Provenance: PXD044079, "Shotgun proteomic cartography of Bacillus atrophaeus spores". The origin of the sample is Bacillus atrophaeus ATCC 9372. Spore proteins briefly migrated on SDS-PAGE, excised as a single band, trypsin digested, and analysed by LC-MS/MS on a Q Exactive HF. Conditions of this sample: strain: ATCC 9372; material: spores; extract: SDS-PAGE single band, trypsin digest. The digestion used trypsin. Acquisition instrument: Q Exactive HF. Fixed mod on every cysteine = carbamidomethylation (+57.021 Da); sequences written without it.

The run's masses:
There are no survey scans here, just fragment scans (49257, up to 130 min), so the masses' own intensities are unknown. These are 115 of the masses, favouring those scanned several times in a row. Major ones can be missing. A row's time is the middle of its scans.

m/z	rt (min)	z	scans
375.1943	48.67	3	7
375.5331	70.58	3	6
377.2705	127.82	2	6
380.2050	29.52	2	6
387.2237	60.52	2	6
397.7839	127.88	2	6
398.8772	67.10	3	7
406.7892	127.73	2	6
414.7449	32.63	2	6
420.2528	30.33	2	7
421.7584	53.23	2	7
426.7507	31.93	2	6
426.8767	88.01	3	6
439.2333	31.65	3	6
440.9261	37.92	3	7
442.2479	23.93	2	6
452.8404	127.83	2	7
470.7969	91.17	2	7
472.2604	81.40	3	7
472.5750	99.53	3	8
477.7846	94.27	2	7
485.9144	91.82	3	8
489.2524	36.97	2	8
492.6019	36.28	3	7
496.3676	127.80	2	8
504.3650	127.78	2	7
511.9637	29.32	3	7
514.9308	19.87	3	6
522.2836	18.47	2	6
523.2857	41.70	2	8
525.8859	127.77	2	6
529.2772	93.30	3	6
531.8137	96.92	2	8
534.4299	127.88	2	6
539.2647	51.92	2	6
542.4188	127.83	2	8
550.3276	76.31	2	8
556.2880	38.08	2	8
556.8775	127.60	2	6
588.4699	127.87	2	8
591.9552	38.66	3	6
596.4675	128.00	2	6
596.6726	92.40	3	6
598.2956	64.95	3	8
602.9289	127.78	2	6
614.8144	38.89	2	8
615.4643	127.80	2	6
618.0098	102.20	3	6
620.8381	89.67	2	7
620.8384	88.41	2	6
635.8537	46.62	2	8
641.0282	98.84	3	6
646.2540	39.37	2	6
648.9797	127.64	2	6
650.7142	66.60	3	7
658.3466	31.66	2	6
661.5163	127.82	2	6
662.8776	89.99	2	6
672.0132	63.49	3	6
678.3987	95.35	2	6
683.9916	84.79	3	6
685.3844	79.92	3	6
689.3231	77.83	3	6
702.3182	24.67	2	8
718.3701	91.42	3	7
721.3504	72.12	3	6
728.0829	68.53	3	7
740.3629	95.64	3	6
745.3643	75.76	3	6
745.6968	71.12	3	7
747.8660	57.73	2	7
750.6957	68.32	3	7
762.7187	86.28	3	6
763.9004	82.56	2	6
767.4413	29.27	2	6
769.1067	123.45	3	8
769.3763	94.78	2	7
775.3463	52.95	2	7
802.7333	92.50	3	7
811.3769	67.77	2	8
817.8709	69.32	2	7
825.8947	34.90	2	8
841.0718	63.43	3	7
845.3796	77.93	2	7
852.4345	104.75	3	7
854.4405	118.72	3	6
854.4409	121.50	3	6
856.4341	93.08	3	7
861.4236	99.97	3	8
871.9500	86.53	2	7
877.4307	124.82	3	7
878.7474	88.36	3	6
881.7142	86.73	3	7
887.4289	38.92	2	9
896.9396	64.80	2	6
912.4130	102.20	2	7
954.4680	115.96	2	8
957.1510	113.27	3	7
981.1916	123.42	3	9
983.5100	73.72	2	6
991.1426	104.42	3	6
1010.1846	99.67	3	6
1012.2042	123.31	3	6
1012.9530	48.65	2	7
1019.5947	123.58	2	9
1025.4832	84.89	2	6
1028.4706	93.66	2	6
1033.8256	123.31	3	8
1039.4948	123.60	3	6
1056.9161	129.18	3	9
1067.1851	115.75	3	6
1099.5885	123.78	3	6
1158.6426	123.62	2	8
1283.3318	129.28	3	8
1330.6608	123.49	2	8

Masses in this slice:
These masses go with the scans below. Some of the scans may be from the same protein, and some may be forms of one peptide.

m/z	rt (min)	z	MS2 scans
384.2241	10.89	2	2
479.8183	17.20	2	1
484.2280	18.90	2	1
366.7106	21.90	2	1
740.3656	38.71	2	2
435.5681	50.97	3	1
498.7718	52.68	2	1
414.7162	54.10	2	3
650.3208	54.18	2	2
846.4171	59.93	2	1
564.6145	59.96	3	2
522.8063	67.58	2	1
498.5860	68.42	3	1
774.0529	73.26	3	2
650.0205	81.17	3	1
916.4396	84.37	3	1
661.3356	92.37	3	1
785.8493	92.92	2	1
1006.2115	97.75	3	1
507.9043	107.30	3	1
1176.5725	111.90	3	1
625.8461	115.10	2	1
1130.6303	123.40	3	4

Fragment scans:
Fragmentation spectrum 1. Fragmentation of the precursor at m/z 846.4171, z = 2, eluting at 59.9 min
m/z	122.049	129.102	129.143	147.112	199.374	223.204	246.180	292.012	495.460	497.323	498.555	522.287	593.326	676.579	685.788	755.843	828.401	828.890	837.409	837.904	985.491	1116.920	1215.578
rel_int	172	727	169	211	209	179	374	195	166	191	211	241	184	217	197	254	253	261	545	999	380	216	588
First choice: QGYKTEYQTAFEVK (prob. 90%)
Ions assigned:
| m/z | ion |
|---|---|
| 129.102 | y1-H2O |
| 147.112 | y1 |
| 246.180 | y2 |
| 522.287 | y4 |
| 593.326 | y5 |
| 837.409 | parent-H2O^2 |
| 837.904 | parent-NH3^2 |
| 985.491 | y8 |
| 1215.578 | y10 |

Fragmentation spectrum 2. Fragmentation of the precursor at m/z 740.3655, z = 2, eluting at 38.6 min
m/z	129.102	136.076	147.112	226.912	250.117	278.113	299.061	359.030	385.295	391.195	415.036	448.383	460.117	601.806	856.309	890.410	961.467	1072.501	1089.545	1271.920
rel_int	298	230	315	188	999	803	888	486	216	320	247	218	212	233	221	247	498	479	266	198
First choice: NYIQASHQEYVK (prob. 90%)
Ions assigned:
| m/z | ion |
|---|---|
| 129.102 | y1-H2O |
| 136.076 | imm(Y) |
| 147.112 | y1 |
| 250.117 | a2 |
| 278.113 | b2 |
| 391.195 | b3 |
| 601.806 | y10^2 |
| 961.467 | y8 |
| 1072.501 | y9-NH3 |

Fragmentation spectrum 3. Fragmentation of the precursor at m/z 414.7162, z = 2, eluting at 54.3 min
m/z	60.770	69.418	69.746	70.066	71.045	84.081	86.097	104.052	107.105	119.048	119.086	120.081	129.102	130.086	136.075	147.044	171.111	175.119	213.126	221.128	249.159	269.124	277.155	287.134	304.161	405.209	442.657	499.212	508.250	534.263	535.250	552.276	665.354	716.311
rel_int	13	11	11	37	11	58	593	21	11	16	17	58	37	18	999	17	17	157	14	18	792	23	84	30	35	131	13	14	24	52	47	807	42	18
First choice: YGGEKFK (prob. 40%)
Ions assigned:
| m/z | ion |
|---|---|
| 84.081 | imm(K-NH3) |
| 120.081 | imm(F) |
| 129.102 | y1-H2O |
| 130.086 | y1-NH3 |
| 136.075 | imm(Y) |
| 277.155 | y2-NH3 |
| 535.250 | b5 |
| 665.354 | y6 |

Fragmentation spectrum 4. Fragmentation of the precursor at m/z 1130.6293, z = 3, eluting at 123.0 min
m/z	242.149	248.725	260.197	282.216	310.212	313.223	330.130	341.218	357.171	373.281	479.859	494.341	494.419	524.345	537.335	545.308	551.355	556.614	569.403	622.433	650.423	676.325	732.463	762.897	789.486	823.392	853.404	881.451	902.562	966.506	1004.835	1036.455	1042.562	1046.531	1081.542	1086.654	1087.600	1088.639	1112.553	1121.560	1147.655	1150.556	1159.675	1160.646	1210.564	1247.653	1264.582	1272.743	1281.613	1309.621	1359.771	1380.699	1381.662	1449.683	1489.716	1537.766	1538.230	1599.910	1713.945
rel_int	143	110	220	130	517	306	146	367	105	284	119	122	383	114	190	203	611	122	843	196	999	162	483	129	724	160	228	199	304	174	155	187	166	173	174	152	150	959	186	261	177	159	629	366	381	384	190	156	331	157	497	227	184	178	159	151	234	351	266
First choice: not identified
Part of the spectrum fits: LAGVPIVPGSQGIINNAEEAVSLAGEIGYPVIIK (3+), giving b3 242.149, y2 260.197, b4 341.218, y3 373.281, b6 551.355, y5 569.403, b7 650.423, y6 732.463, y7 789.486, y10 1088.639, y11 1159.675

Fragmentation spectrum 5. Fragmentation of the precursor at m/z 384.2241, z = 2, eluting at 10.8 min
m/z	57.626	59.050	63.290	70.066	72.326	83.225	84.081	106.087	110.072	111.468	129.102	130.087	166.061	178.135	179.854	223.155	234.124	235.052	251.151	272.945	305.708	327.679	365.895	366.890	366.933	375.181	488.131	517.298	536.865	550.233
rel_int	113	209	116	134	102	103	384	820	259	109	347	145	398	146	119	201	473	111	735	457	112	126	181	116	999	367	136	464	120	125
First choice: LHPSSVK (prob. 90%)
Ions assigned:
| m/z | ion |
|---|---|
| 70.066 | imm(P) |
| 84.081 | imm(K-NH3) |
| 110.072 | imm(H) |
| 129.102 | y1-H2O |
| 130.087 | y1-NH3 |
| 223.155 | a2 |
| 251.151 | b2 |
| 327.679 | y6^2 |
| 517.298 | y5 |

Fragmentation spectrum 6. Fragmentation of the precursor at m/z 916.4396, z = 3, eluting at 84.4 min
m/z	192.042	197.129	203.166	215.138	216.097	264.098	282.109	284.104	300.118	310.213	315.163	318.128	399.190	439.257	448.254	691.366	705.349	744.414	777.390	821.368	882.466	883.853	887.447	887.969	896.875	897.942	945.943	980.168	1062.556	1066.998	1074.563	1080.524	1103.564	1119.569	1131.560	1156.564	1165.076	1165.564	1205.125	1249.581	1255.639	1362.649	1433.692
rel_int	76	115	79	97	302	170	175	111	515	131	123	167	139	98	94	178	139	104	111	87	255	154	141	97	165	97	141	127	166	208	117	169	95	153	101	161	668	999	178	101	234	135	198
First choice: ESTVPVLETGAGNCHIFIDESADRK picked at isotope +2 (prob. 85%)
Ions assigned:
| m/z | ion |
|---|---|
| 300.118 | b3-H2O |
| 310.213 | internal PVL |
| 318.128 | b3 |
| 399.190 | b4-H2O |
| 705.349 | y6 |
| 945.943 | y17^2 |
| 1066.998 | y19^2 |
| 1080.524 | y9 |

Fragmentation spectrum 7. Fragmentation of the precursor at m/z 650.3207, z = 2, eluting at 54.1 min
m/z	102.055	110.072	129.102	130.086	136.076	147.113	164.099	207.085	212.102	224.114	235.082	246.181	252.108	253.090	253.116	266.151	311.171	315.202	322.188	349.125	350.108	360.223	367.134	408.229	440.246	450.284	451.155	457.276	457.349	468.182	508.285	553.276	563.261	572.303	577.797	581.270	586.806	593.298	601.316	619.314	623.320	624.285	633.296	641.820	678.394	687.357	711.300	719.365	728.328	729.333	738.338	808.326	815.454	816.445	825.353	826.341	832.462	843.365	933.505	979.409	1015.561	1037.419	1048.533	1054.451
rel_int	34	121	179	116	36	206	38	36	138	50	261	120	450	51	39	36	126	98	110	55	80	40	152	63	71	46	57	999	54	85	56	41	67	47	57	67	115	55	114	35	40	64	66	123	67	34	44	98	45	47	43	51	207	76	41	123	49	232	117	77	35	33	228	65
First choice: NHDTLFDPNVK (prob. 99%)
Ions assigned:
| m/z | ion |
|---|---|
| 110.072 | imm(H) |
| 129.102 | y1-H2O |
| 130.086 | y1-NH3 |
| 147.113 | y1 |
| 212.102 | internal PN |
| 224.114 | a2 |
| 235.082 | b2-NH3 |
| 246.181 | y2 |
| 252.108 | b2 |
| 253.090 | internal HD |
| 311.171 | internal PNV |
| 349.125 | b3-H2O |
| 350.108 | b3-NH3 |
| 360.223 | y3 |
| 367.134 | b3 |
| 440.246 | y4-NH3 |
| 451.155 | b4-NH3 |
| 457.276 | y4 |
| 468.182 | b4 |
| 553.276 | a5 |
| 563.261 | b5-H2O |
| 572.303 | y5 |
| 581.270 | b5 |
| 593.298 | y10^2 |
| 711.300 | b6-NH3 |
| 719.365 | y6 |
| 728.328 | b6 |
| 825.353 | b7-H2O |
| 826.341 | b7-NH3 |
| 832.462 | y7 |
| 843.365 | b7 |
| 933.505 | y8 |
| 1037.419 | b9-NH3 |
| 1048.533 | y9 |
| 1054.451 | b9 |
Apparently also in the isolation window: VGESIHDIFRK (2+), giving y3 450.284, y5 678.394, b7 738.338, y6 815.454, y8 1015.561

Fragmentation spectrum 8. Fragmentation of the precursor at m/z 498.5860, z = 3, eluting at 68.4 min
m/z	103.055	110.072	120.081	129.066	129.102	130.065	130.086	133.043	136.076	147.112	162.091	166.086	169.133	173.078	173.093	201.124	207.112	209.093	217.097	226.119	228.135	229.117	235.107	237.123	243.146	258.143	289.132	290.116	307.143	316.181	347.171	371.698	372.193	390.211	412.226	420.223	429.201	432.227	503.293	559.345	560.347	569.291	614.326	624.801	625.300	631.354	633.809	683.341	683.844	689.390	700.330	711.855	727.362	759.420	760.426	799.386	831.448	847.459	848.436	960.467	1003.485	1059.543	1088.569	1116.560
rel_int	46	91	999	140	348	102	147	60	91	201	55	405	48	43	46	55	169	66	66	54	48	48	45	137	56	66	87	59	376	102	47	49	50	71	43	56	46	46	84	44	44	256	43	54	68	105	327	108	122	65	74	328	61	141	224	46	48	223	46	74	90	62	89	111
First choice: AGVEIRGDEFICK (prob. 99%)
Ions assigned:
| m/z | ion |
|---|---|
| 120.081 | imm(F) |
| 129.066 | b2 |
| 129.102 | y1-H2O |
| 130.086 | y1-NH3 |
| 133.043 | imm(C(cam)) |
| 147.112 | y1 |
| 201.124 | internal VE-CO |
| 228.135 | b3 |
| 229.117 | internal VE |
| 289.132 | y2-H2O |
| 290.116 | y2-NH3 |
| 307.143 | y2 |
| 420.223 | y3 |
| 569.291 | y9^2 |
| 624.801 | y10-H2O^2 |
| 625.300 | y10-NH3^2 |
| 633.809 | y10^2 |
| 683.341 | y11^2 |
| 683.844 | y11^2 M+1 |
| 711.855 | y12^2 |

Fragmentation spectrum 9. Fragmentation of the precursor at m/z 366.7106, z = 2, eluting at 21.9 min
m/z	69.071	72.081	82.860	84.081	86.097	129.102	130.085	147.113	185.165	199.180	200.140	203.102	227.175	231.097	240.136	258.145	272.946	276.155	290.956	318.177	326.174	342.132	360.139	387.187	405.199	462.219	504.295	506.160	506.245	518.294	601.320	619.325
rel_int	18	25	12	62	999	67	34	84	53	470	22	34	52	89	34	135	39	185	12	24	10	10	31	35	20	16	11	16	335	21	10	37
First choice: LSGGSRR (prob. 70%)
Ions assigned:
| m/z | ion |
|---|---|
| 86.097 | imm(L/I) |
| 240.136 | b3-H2O |
| 258.145 | b3 |
| 601.320 | y6-H2O |
| 619.325 | y6 |

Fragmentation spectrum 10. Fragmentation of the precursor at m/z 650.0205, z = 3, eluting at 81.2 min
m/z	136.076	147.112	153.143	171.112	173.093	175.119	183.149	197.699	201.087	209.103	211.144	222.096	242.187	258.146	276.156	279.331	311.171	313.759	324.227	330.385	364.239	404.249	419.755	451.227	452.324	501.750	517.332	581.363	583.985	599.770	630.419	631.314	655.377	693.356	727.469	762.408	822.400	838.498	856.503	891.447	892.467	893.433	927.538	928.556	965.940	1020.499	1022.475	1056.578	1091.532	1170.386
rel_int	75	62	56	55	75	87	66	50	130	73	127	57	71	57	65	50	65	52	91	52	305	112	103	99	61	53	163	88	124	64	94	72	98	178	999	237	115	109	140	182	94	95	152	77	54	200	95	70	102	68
First choice: not identified
Part of the spectrum fits: TPHAEILEEAEPLLKEK (3+), giving y1 147.112, y2 276.156, y3 404.249, y4 517.332, y5 630.419, y6 727.469, b9 1020.499, b10 1091.532

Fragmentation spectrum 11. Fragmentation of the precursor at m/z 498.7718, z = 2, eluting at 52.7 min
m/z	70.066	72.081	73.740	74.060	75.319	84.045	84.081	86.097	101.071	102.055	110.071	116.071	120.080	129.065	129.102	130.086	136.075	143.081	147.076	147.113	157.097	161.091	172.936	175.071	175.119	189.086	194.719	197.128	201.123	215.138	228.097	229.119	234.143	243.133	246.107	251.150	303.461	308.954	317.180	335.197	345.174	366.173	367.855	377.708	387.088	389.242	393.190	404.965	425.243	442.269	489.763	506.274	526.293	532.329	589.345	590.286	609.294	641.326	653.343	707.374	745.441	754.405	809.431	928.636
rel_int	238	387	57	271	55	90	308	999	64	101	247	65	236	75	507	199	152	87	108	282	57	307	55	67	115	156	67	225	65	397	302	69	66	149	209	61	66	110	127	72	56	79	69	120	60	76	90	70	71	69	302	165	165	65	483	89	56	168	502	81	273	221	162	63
First choice: ELLDHLEK (prob. 99%)
Ions assigned:
| m/z | ion |
|---|---|
| 84.045 | imm(E-H2O) |
| 84.081 | imm(K-NH3) |
| 86.097 | imm(L/I) |
| 102.055 | a1 |
| 110.071 | imm(H) |
| 129.102 | y1-H2O |
| 130.086 | y1-NH3 |
| 147.113 | y1 |
| 215.138 | a2 |
| 243.133 | b2 |
| 377.708 | y6^2 |
| 389.242 | y3 |
| 425.243 | y7-H2O^2 |
| 489.763 | parent-H2O^2 |
| 526.293 | y4 |
| 590.286 | b5-H2O |
| 641.326 | y5 |
| 754.405 | y6 |

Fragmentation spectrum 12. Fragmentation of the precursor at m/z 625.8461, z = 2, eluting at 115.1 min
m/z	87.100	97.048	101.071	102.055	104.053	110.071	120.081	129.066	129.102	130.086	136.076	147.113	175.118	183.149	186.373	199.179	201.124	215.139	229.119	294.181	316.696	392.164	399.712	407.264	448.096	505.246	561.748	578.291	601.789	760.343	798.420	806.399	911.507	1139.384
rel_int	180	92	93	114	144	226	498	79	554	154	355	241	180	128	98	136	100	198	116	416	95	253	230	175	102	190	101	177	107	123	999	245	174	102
First choice: EPILPMYLFK (prob. 99%)
Ions assigned:
| m/z | ion |
|---|---|
| 102.055 | a1 |
| 104.053 | imm(M) |
| 120.081 | imm(F) |
| 129.102 | y1-H2O |
| 130.086 | y1-NH3 |
| 136.076 | imm(Y) |
| 147.113 | y1 |
| 294.181 | y2 |
| 392.164 | internal PMY |
| 399.712 | y6^2 |
| 407.264 | y3 |
| 505.246 | internal LPMY |
| 798.420 | y6 |
| 911.507 | y7 |

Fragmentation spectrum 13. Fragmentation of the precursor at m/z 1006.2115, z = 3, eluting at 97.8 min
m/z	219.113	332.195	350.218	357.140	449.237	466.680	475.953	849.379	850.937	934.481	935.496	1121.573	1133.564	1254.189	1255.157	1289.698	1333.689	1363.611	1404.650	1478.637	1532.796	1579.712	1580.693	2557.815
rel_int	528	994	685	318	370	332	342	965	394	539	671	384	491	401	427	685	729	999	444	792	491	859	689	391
First choice: VIHSALEQSALPVHAVQLIEDTSKETAK picked at isotope +2 (prob. 60%)
Ions assigned:
| m/z | ion |
|---|---|
| 350.218 | b3 |
| 1121.573 | y10 |
| 1254.189 | y23^2 |
| 1289.698 | y24^2 |
| 1532.796 | y14 |

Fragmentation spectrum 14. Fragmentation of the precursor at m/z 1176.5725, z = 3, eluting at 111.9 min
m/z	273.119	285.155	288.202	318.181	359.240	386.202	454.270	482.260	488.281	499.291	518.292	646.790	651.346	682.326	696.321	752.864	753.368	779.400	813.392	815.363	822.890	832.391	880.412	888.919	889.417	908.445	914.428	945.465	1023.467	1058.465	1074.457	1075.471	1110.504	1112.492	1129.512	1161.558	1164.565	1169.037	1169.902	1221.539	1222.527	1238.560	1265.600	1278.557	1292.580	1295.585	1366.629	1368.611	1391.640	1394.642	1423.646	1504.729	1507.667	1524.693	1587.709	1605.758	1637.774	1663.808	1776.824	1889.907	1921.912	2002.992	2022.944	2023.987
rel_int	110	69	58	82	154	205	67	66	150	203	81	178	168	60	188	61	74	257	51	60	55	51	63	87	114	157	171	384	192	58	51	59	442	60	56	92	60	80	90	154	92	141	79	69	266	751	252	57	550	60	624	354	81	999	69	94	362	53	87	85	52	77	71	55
First choice: no peptide assigned

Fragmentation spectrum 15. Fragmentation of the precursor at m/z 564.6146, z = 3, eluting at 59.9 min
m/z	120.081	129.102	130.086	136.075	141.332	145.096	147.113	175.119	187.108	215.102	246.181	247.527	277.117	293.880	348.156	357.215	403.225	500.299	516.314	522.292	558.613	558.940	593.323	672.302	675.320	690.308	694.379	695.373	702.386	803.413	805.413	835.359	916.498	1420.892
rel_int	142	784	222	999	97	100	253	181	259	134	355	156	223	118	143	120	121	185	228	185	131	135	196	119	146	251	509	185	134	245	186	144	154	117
The same neutral mass as scan 1, at another charge and at about the same time. Shared peaks include that scan's y1, y2, y4 and y5.
First choice: QGYKTEYQTAFEVK (prob. 90%)
Ions assigned:
| m/z | ion |
|---|---|
| 120.081 | imm(F) |
| 129.102 | y1-H2O |
| 130.086 | y1-NH3 |
| 136.075 | imm(Y) |
| 147.113 | y1 |
| 246.181 | y2 |
| 277.117 | internal FE |
| 348.156 | internal AFE |
| 357.215 | y3-H2O |
| 522.292 | y4 |
| 558.613 | parent-H2O^3 |
| 558.940 | parent-NH3^3 |
| 593.323 | y5 |
| 690.308 | b6-NH3 |
| 694.379 | y6 |
| 805.413 | y7-NH3 |

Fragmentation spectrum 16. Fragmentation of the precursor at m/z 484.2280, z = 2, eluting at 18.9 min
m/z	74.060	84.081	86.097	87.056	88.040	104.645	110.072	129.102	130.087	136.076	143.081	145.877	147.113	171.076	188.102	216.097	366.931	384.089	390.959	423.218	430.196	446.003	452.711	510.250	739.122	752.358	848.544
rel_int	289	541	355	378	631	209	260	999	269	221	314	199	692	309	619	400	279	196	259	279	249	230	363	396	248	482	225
First choice: NTGNASFEK (prob. 99%)
Ions assigned:
| m/z | ion |
|---|---|
| 74.060 | imm(T) |
| 84.081 | imm(K-NH3) |
| 87.056 | a1 |
| 129.102 | y1-H2O |
| 130.087 | y1-NH3 |
| 147.113 | y1 |
| 188.102 | a2 |
| 216.097 | b2 |
| 423.218 | y3 |
| 510.250 | y4 |
| 752.358 | y7 |

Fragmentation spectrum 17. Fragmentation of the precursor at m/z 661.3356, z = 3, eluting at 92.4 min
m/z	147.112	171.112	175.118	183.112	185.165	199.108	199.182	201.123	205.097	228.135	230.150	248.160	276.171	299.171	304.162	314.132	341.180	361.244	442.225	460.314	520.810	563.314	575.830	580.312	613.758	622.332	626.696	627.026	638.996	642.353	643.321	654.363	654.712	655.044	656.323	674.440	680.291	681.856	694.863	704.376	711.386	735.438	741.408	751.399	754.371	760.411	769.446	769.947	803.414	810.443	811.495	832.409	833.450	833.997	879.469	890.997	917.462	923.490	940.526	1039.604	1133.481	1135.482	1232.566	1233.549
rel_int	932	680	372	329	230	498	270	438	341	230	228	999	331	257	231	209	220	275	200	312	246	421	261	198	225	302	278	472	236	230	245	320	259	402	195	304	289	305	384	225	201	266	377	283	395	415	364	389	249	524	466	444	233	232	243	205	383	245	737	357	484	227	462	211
First choice: unknown

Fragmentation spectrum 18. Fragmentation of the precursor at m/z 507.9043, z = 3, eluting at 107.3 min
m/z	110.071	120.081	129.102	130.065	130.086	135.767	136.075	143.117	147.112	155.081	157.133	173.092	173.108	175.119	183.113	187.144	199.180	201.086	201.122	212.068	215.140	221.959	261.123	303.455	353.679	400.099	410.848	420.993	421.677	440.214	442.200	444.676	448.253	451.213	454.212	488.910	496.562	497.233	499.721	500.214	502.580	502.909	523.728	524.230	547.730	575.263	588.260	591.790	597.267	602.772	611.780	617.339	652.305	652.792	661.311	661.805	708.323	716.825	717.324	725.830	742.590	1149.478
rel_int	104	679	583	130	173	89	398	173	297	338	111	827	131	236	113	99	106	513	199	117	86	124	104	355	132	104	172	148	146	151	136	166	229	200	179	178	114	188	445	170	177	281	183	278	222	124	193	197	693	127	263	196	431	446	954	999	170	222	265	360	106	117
First choice: no reliable match

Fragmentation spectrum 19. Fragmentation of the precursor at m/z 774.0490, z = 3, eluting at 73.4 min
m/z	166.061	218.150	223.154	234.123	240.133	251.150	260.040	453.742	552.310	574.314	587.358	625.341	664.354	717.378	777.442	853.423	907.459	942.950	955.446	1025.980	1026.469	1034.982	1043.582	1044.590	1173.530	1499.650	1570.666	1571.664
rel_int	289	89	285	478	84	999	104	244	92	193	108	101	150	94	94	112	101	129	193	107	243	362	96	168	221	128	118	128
First choice: LHPSSVKADETDWETEYLAK picked at isotope +1 (prob. 90%)
Ions assigned:
| m/z | ion |
|---|---|
| 218.150 | y2 |
| 223.154 | a2 |
| 251.150 | b2 |
| 853.423 | y7 |
| 942.950 | y16^2 |
| 1025.980 | y18-H2O^2 |
| 1026.469 | y18-NH3^2 |
| 1034.982 | y18^2 |
| 1499.650 | y12 |
| 1570.666 | y13 |
| 1571.664 | y13 M+1 |

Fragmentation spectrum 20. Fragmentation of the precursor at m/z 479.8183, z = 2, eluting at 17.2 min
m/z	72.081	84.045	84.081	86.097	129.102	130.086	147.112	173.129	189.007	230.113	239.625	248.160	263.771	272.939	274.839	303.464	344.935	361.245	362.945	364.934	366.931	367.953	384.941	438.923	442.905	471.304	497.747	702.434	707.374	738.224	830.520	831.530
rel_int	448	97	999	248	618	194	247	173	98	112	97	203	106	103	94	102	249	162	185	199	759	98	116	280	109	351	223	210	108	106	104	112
First choice: KKDIILTK (prob. 99%)
Ions assigned:
| m/z | ion |
|---|---|
| 84.081 | imm(K-NH3) |
| 86.097 | imm(L/I) |
| 129.102 | y1-H2O |
| 130.086 | y1-NH3 |
| 147.112 | y1 |
| 248.160 | y2 |
| 361.245 | y3 |
| 471.304 | parent-NH3^2 |
| 702.434 | y6 |
| 830.520 | y7 |
| 831.530 | y7 M+1 |

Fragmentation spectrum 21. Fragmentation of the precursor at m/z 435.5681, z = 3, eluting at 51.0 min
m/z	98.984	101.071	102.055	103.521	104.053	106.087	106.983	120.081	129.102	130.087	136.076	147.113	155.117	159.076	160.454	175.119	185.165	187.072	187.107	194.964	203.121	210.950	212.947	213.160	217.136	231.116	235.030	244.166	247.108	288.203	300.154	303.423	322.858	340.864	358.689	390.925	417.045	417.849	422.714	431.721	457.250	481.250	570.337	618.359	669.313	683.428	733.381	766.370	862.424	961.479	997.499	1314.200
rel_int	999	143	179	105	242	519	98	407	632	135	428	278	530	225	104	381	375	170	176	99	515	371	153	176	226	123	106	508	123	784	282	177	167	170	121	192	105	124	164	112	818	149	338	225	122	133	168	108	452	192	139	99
First choice: VMIVEDSKDIR (prob. 99%)
Ions assigned:
| m/z | ion |
|---|---|
| 102.055 | imm(E) |
| 104.053 | imm(M) |
| 175.119 | y1 |
| 203.121 | a2 |
| 231.116 | b2 |
| 288.203 | y2 |
| 422.714 | y7-H2O^2 |
| 431.721 | y7^2 |
| 481.250 | y8^2 |
| 618.359 | y5 |
| 733.381 | y6 |
| 862.424 | y7 |

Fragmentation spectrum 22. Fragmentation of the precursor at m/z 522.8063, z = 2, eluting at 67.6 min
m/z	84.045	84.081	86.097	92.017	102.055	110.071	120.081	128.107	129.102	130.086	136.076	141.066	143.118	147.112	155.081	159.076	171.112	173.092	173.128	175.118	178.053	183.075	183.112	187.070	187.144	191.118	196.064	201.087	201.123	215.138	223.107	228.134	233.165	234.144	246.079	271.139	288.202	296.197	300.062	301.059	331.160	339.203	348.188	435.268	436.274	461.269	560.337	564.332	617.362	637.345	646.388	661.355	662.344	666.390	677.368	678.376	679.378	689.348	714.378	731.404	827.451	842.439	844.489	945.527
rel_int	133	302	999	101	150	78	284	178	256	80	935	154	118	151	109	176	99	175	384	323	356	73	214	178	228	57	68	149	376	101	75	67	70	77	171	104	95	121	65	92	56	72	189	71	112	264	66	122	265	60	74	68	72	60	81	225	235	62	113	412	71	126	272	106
First choice: VTLNGVLNSK (prob. 99%)
Ions assigned:
| m/z | ion |
|---|---|
| 84.081 | imm(K-NH3) |
| 86.097 | imm(L/I) |
| 129.102 | y1-H2O |
| 130.086 | y1-NH3 |
| 147.112 | y1 |
| 173.128 | a2 |
| 183.112 | b2-H2O |
| 201.123 | b2 |
| 234.144 | y2 |
| 271.139 | internal NGV |
| 296.197 | b3-H2O |
| 331.160 | y3-NH3 |
| 348.188 | y3 |
| 461.269 | y4 |
| 560.337 | y5 |
| 617.362 | y6 |
| 714.378 | y7-NH3 |
| 731.404 | y7 |
| 827.451 | y8-NH3 |
| 844.489 | y8 |
| 945.527 | y9 |

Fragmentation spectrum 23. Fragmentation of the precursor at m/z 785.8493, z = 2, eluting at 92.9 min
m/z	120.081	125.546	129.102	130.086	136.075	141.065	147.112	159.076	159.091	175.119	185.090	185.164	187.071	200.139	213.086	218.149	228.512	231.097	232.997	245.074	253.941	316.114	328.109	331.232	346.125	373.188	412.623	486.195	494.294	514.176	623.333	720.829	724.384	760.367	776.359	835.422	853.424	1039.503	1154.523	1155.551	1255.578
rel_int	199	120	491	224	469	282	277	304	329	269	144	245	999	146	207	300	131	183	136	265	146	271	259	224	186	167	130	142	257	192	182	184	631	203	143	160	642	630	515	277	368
First choice: ADETDWETEYLAK (prob. 99%)
Ions assigned:
| m/z | ion |
|---|---|
| 129.102 | y1-H2O |
| 130.086 | y1-NH3 |
| 136.075 | imm(Y) |
| 147.112 | y1 |
| 159.076 | a2 |
| 159.091 | imm(W) |
| 187.071 | b2 |
| 200.139 | y2-H2O |
| 213.086 | internal ET-H2O |
| 218.149 | y2 |
| 231.097 | internal ET |
| 245.074 | internal DE |
| 316.114 | b3 |
| 328.109 | internal DET-H2O |
| 331.232 | y3 |
| 346.125 | internal DET |
| 494.294 | y4 |
| 514.176 | b5-H2O |
| 623.333 | y5 |
| 724.384 | y6 |
| 835.422 | y7-H2O |
| 853.424 | y7 |
| 1039.503 | y8 |
| 1154.523 | y9 |
| 1255.578 | y10 |

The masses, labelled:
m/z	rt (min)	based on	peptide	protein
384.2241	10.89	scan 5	LHPSSVK	proA
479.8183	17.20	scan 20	KKDIILTK	DUF3298/DUF4163 domain-containing protein (A0ABM5M2H0)
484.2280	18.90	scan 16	NTGNASFEK	DUF3298/DUF4163 domain-containing protein (A0ABM5M2H0)
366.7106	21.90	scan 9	LSGGSRR (uncertain)	-
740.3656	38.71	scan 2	NYIQASHQEYVK	DUF3298/DUF4163 domain-containing protein (A0ABM5M2H0)
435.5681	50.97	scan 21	VMIVEDSKDIR	Two-component response regulator (YxdK) (A0ABM5M344)
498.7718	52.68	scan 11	ELLDHLEK	proA
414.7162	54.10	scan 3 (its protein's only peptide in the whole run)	YGGEKFK (only a guess)	dnaG, if the peptide is right (rests on one peptide)
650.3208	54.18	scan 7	NHDTLFDPNVK	DUF3298/DUF4163 domain-containing protein (A0ABM5M2H0)
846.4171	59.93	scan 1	QGYKTEYQTAFEVK	DUF3298/DUF4163 domain-containing protein (A0ABM5M2H0)
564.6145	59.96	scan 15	QGYKTEYQTAFEVK	DUF3298/DUF4163 domain-containing protein (A0ABM5M2H0)
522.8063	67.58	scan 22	VTLNGVLNSK	DUF3298/DUF4163 domain-containing protein (A0ABM5M2H0)
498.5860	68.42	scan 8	AGVEIRGDEFICK	proA
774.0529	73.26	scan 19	LHPSSVKADETDWETEYLAK picked at isotope +1	proA
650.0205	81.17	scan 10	unassigned	-
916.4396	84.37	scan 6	ESTVPVLETGAGNCHIFIDESADRK picked at isotope +2	proA
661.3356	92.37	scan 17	unassigned	-
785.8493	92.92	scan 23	ADETDWETEYLAK	proA
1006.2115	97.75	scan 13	VIHSALEQSALPVHAVQLIEDTSKETAK picked at isotope +2 (uncertain)	proA, if the peptide is right
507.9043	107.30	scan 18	unassigned	-
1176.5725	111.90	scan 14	unassigned	-
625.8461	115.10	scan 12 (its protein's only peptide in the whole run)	EPILPMYLFK	Multidrug-efflux transporter (A0ABN3ZDT4) (rests on one peptide)
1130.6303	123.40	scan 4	unassigned	-

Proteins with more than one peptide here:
- Scans 1, 2, 7, 15, 16, 20 and 22: 6 peptides of DUF3298/DUF4163 domain-containing protein (BATR1942_17535, A0ABM5M2H0). These scans cover residues 57-65, 73-84, 92-105, 144-153 and 169-187 of its 225 residues.
- Scans 5, 6, 8, 11, 19 and 23: 6 peptides of Gamma-glutamyl phosphate reductase (proA, A0ABM5LVA7). These scans cover residues 214-238 and 274-314 of its 415 residues. Scan 13 may belong here too.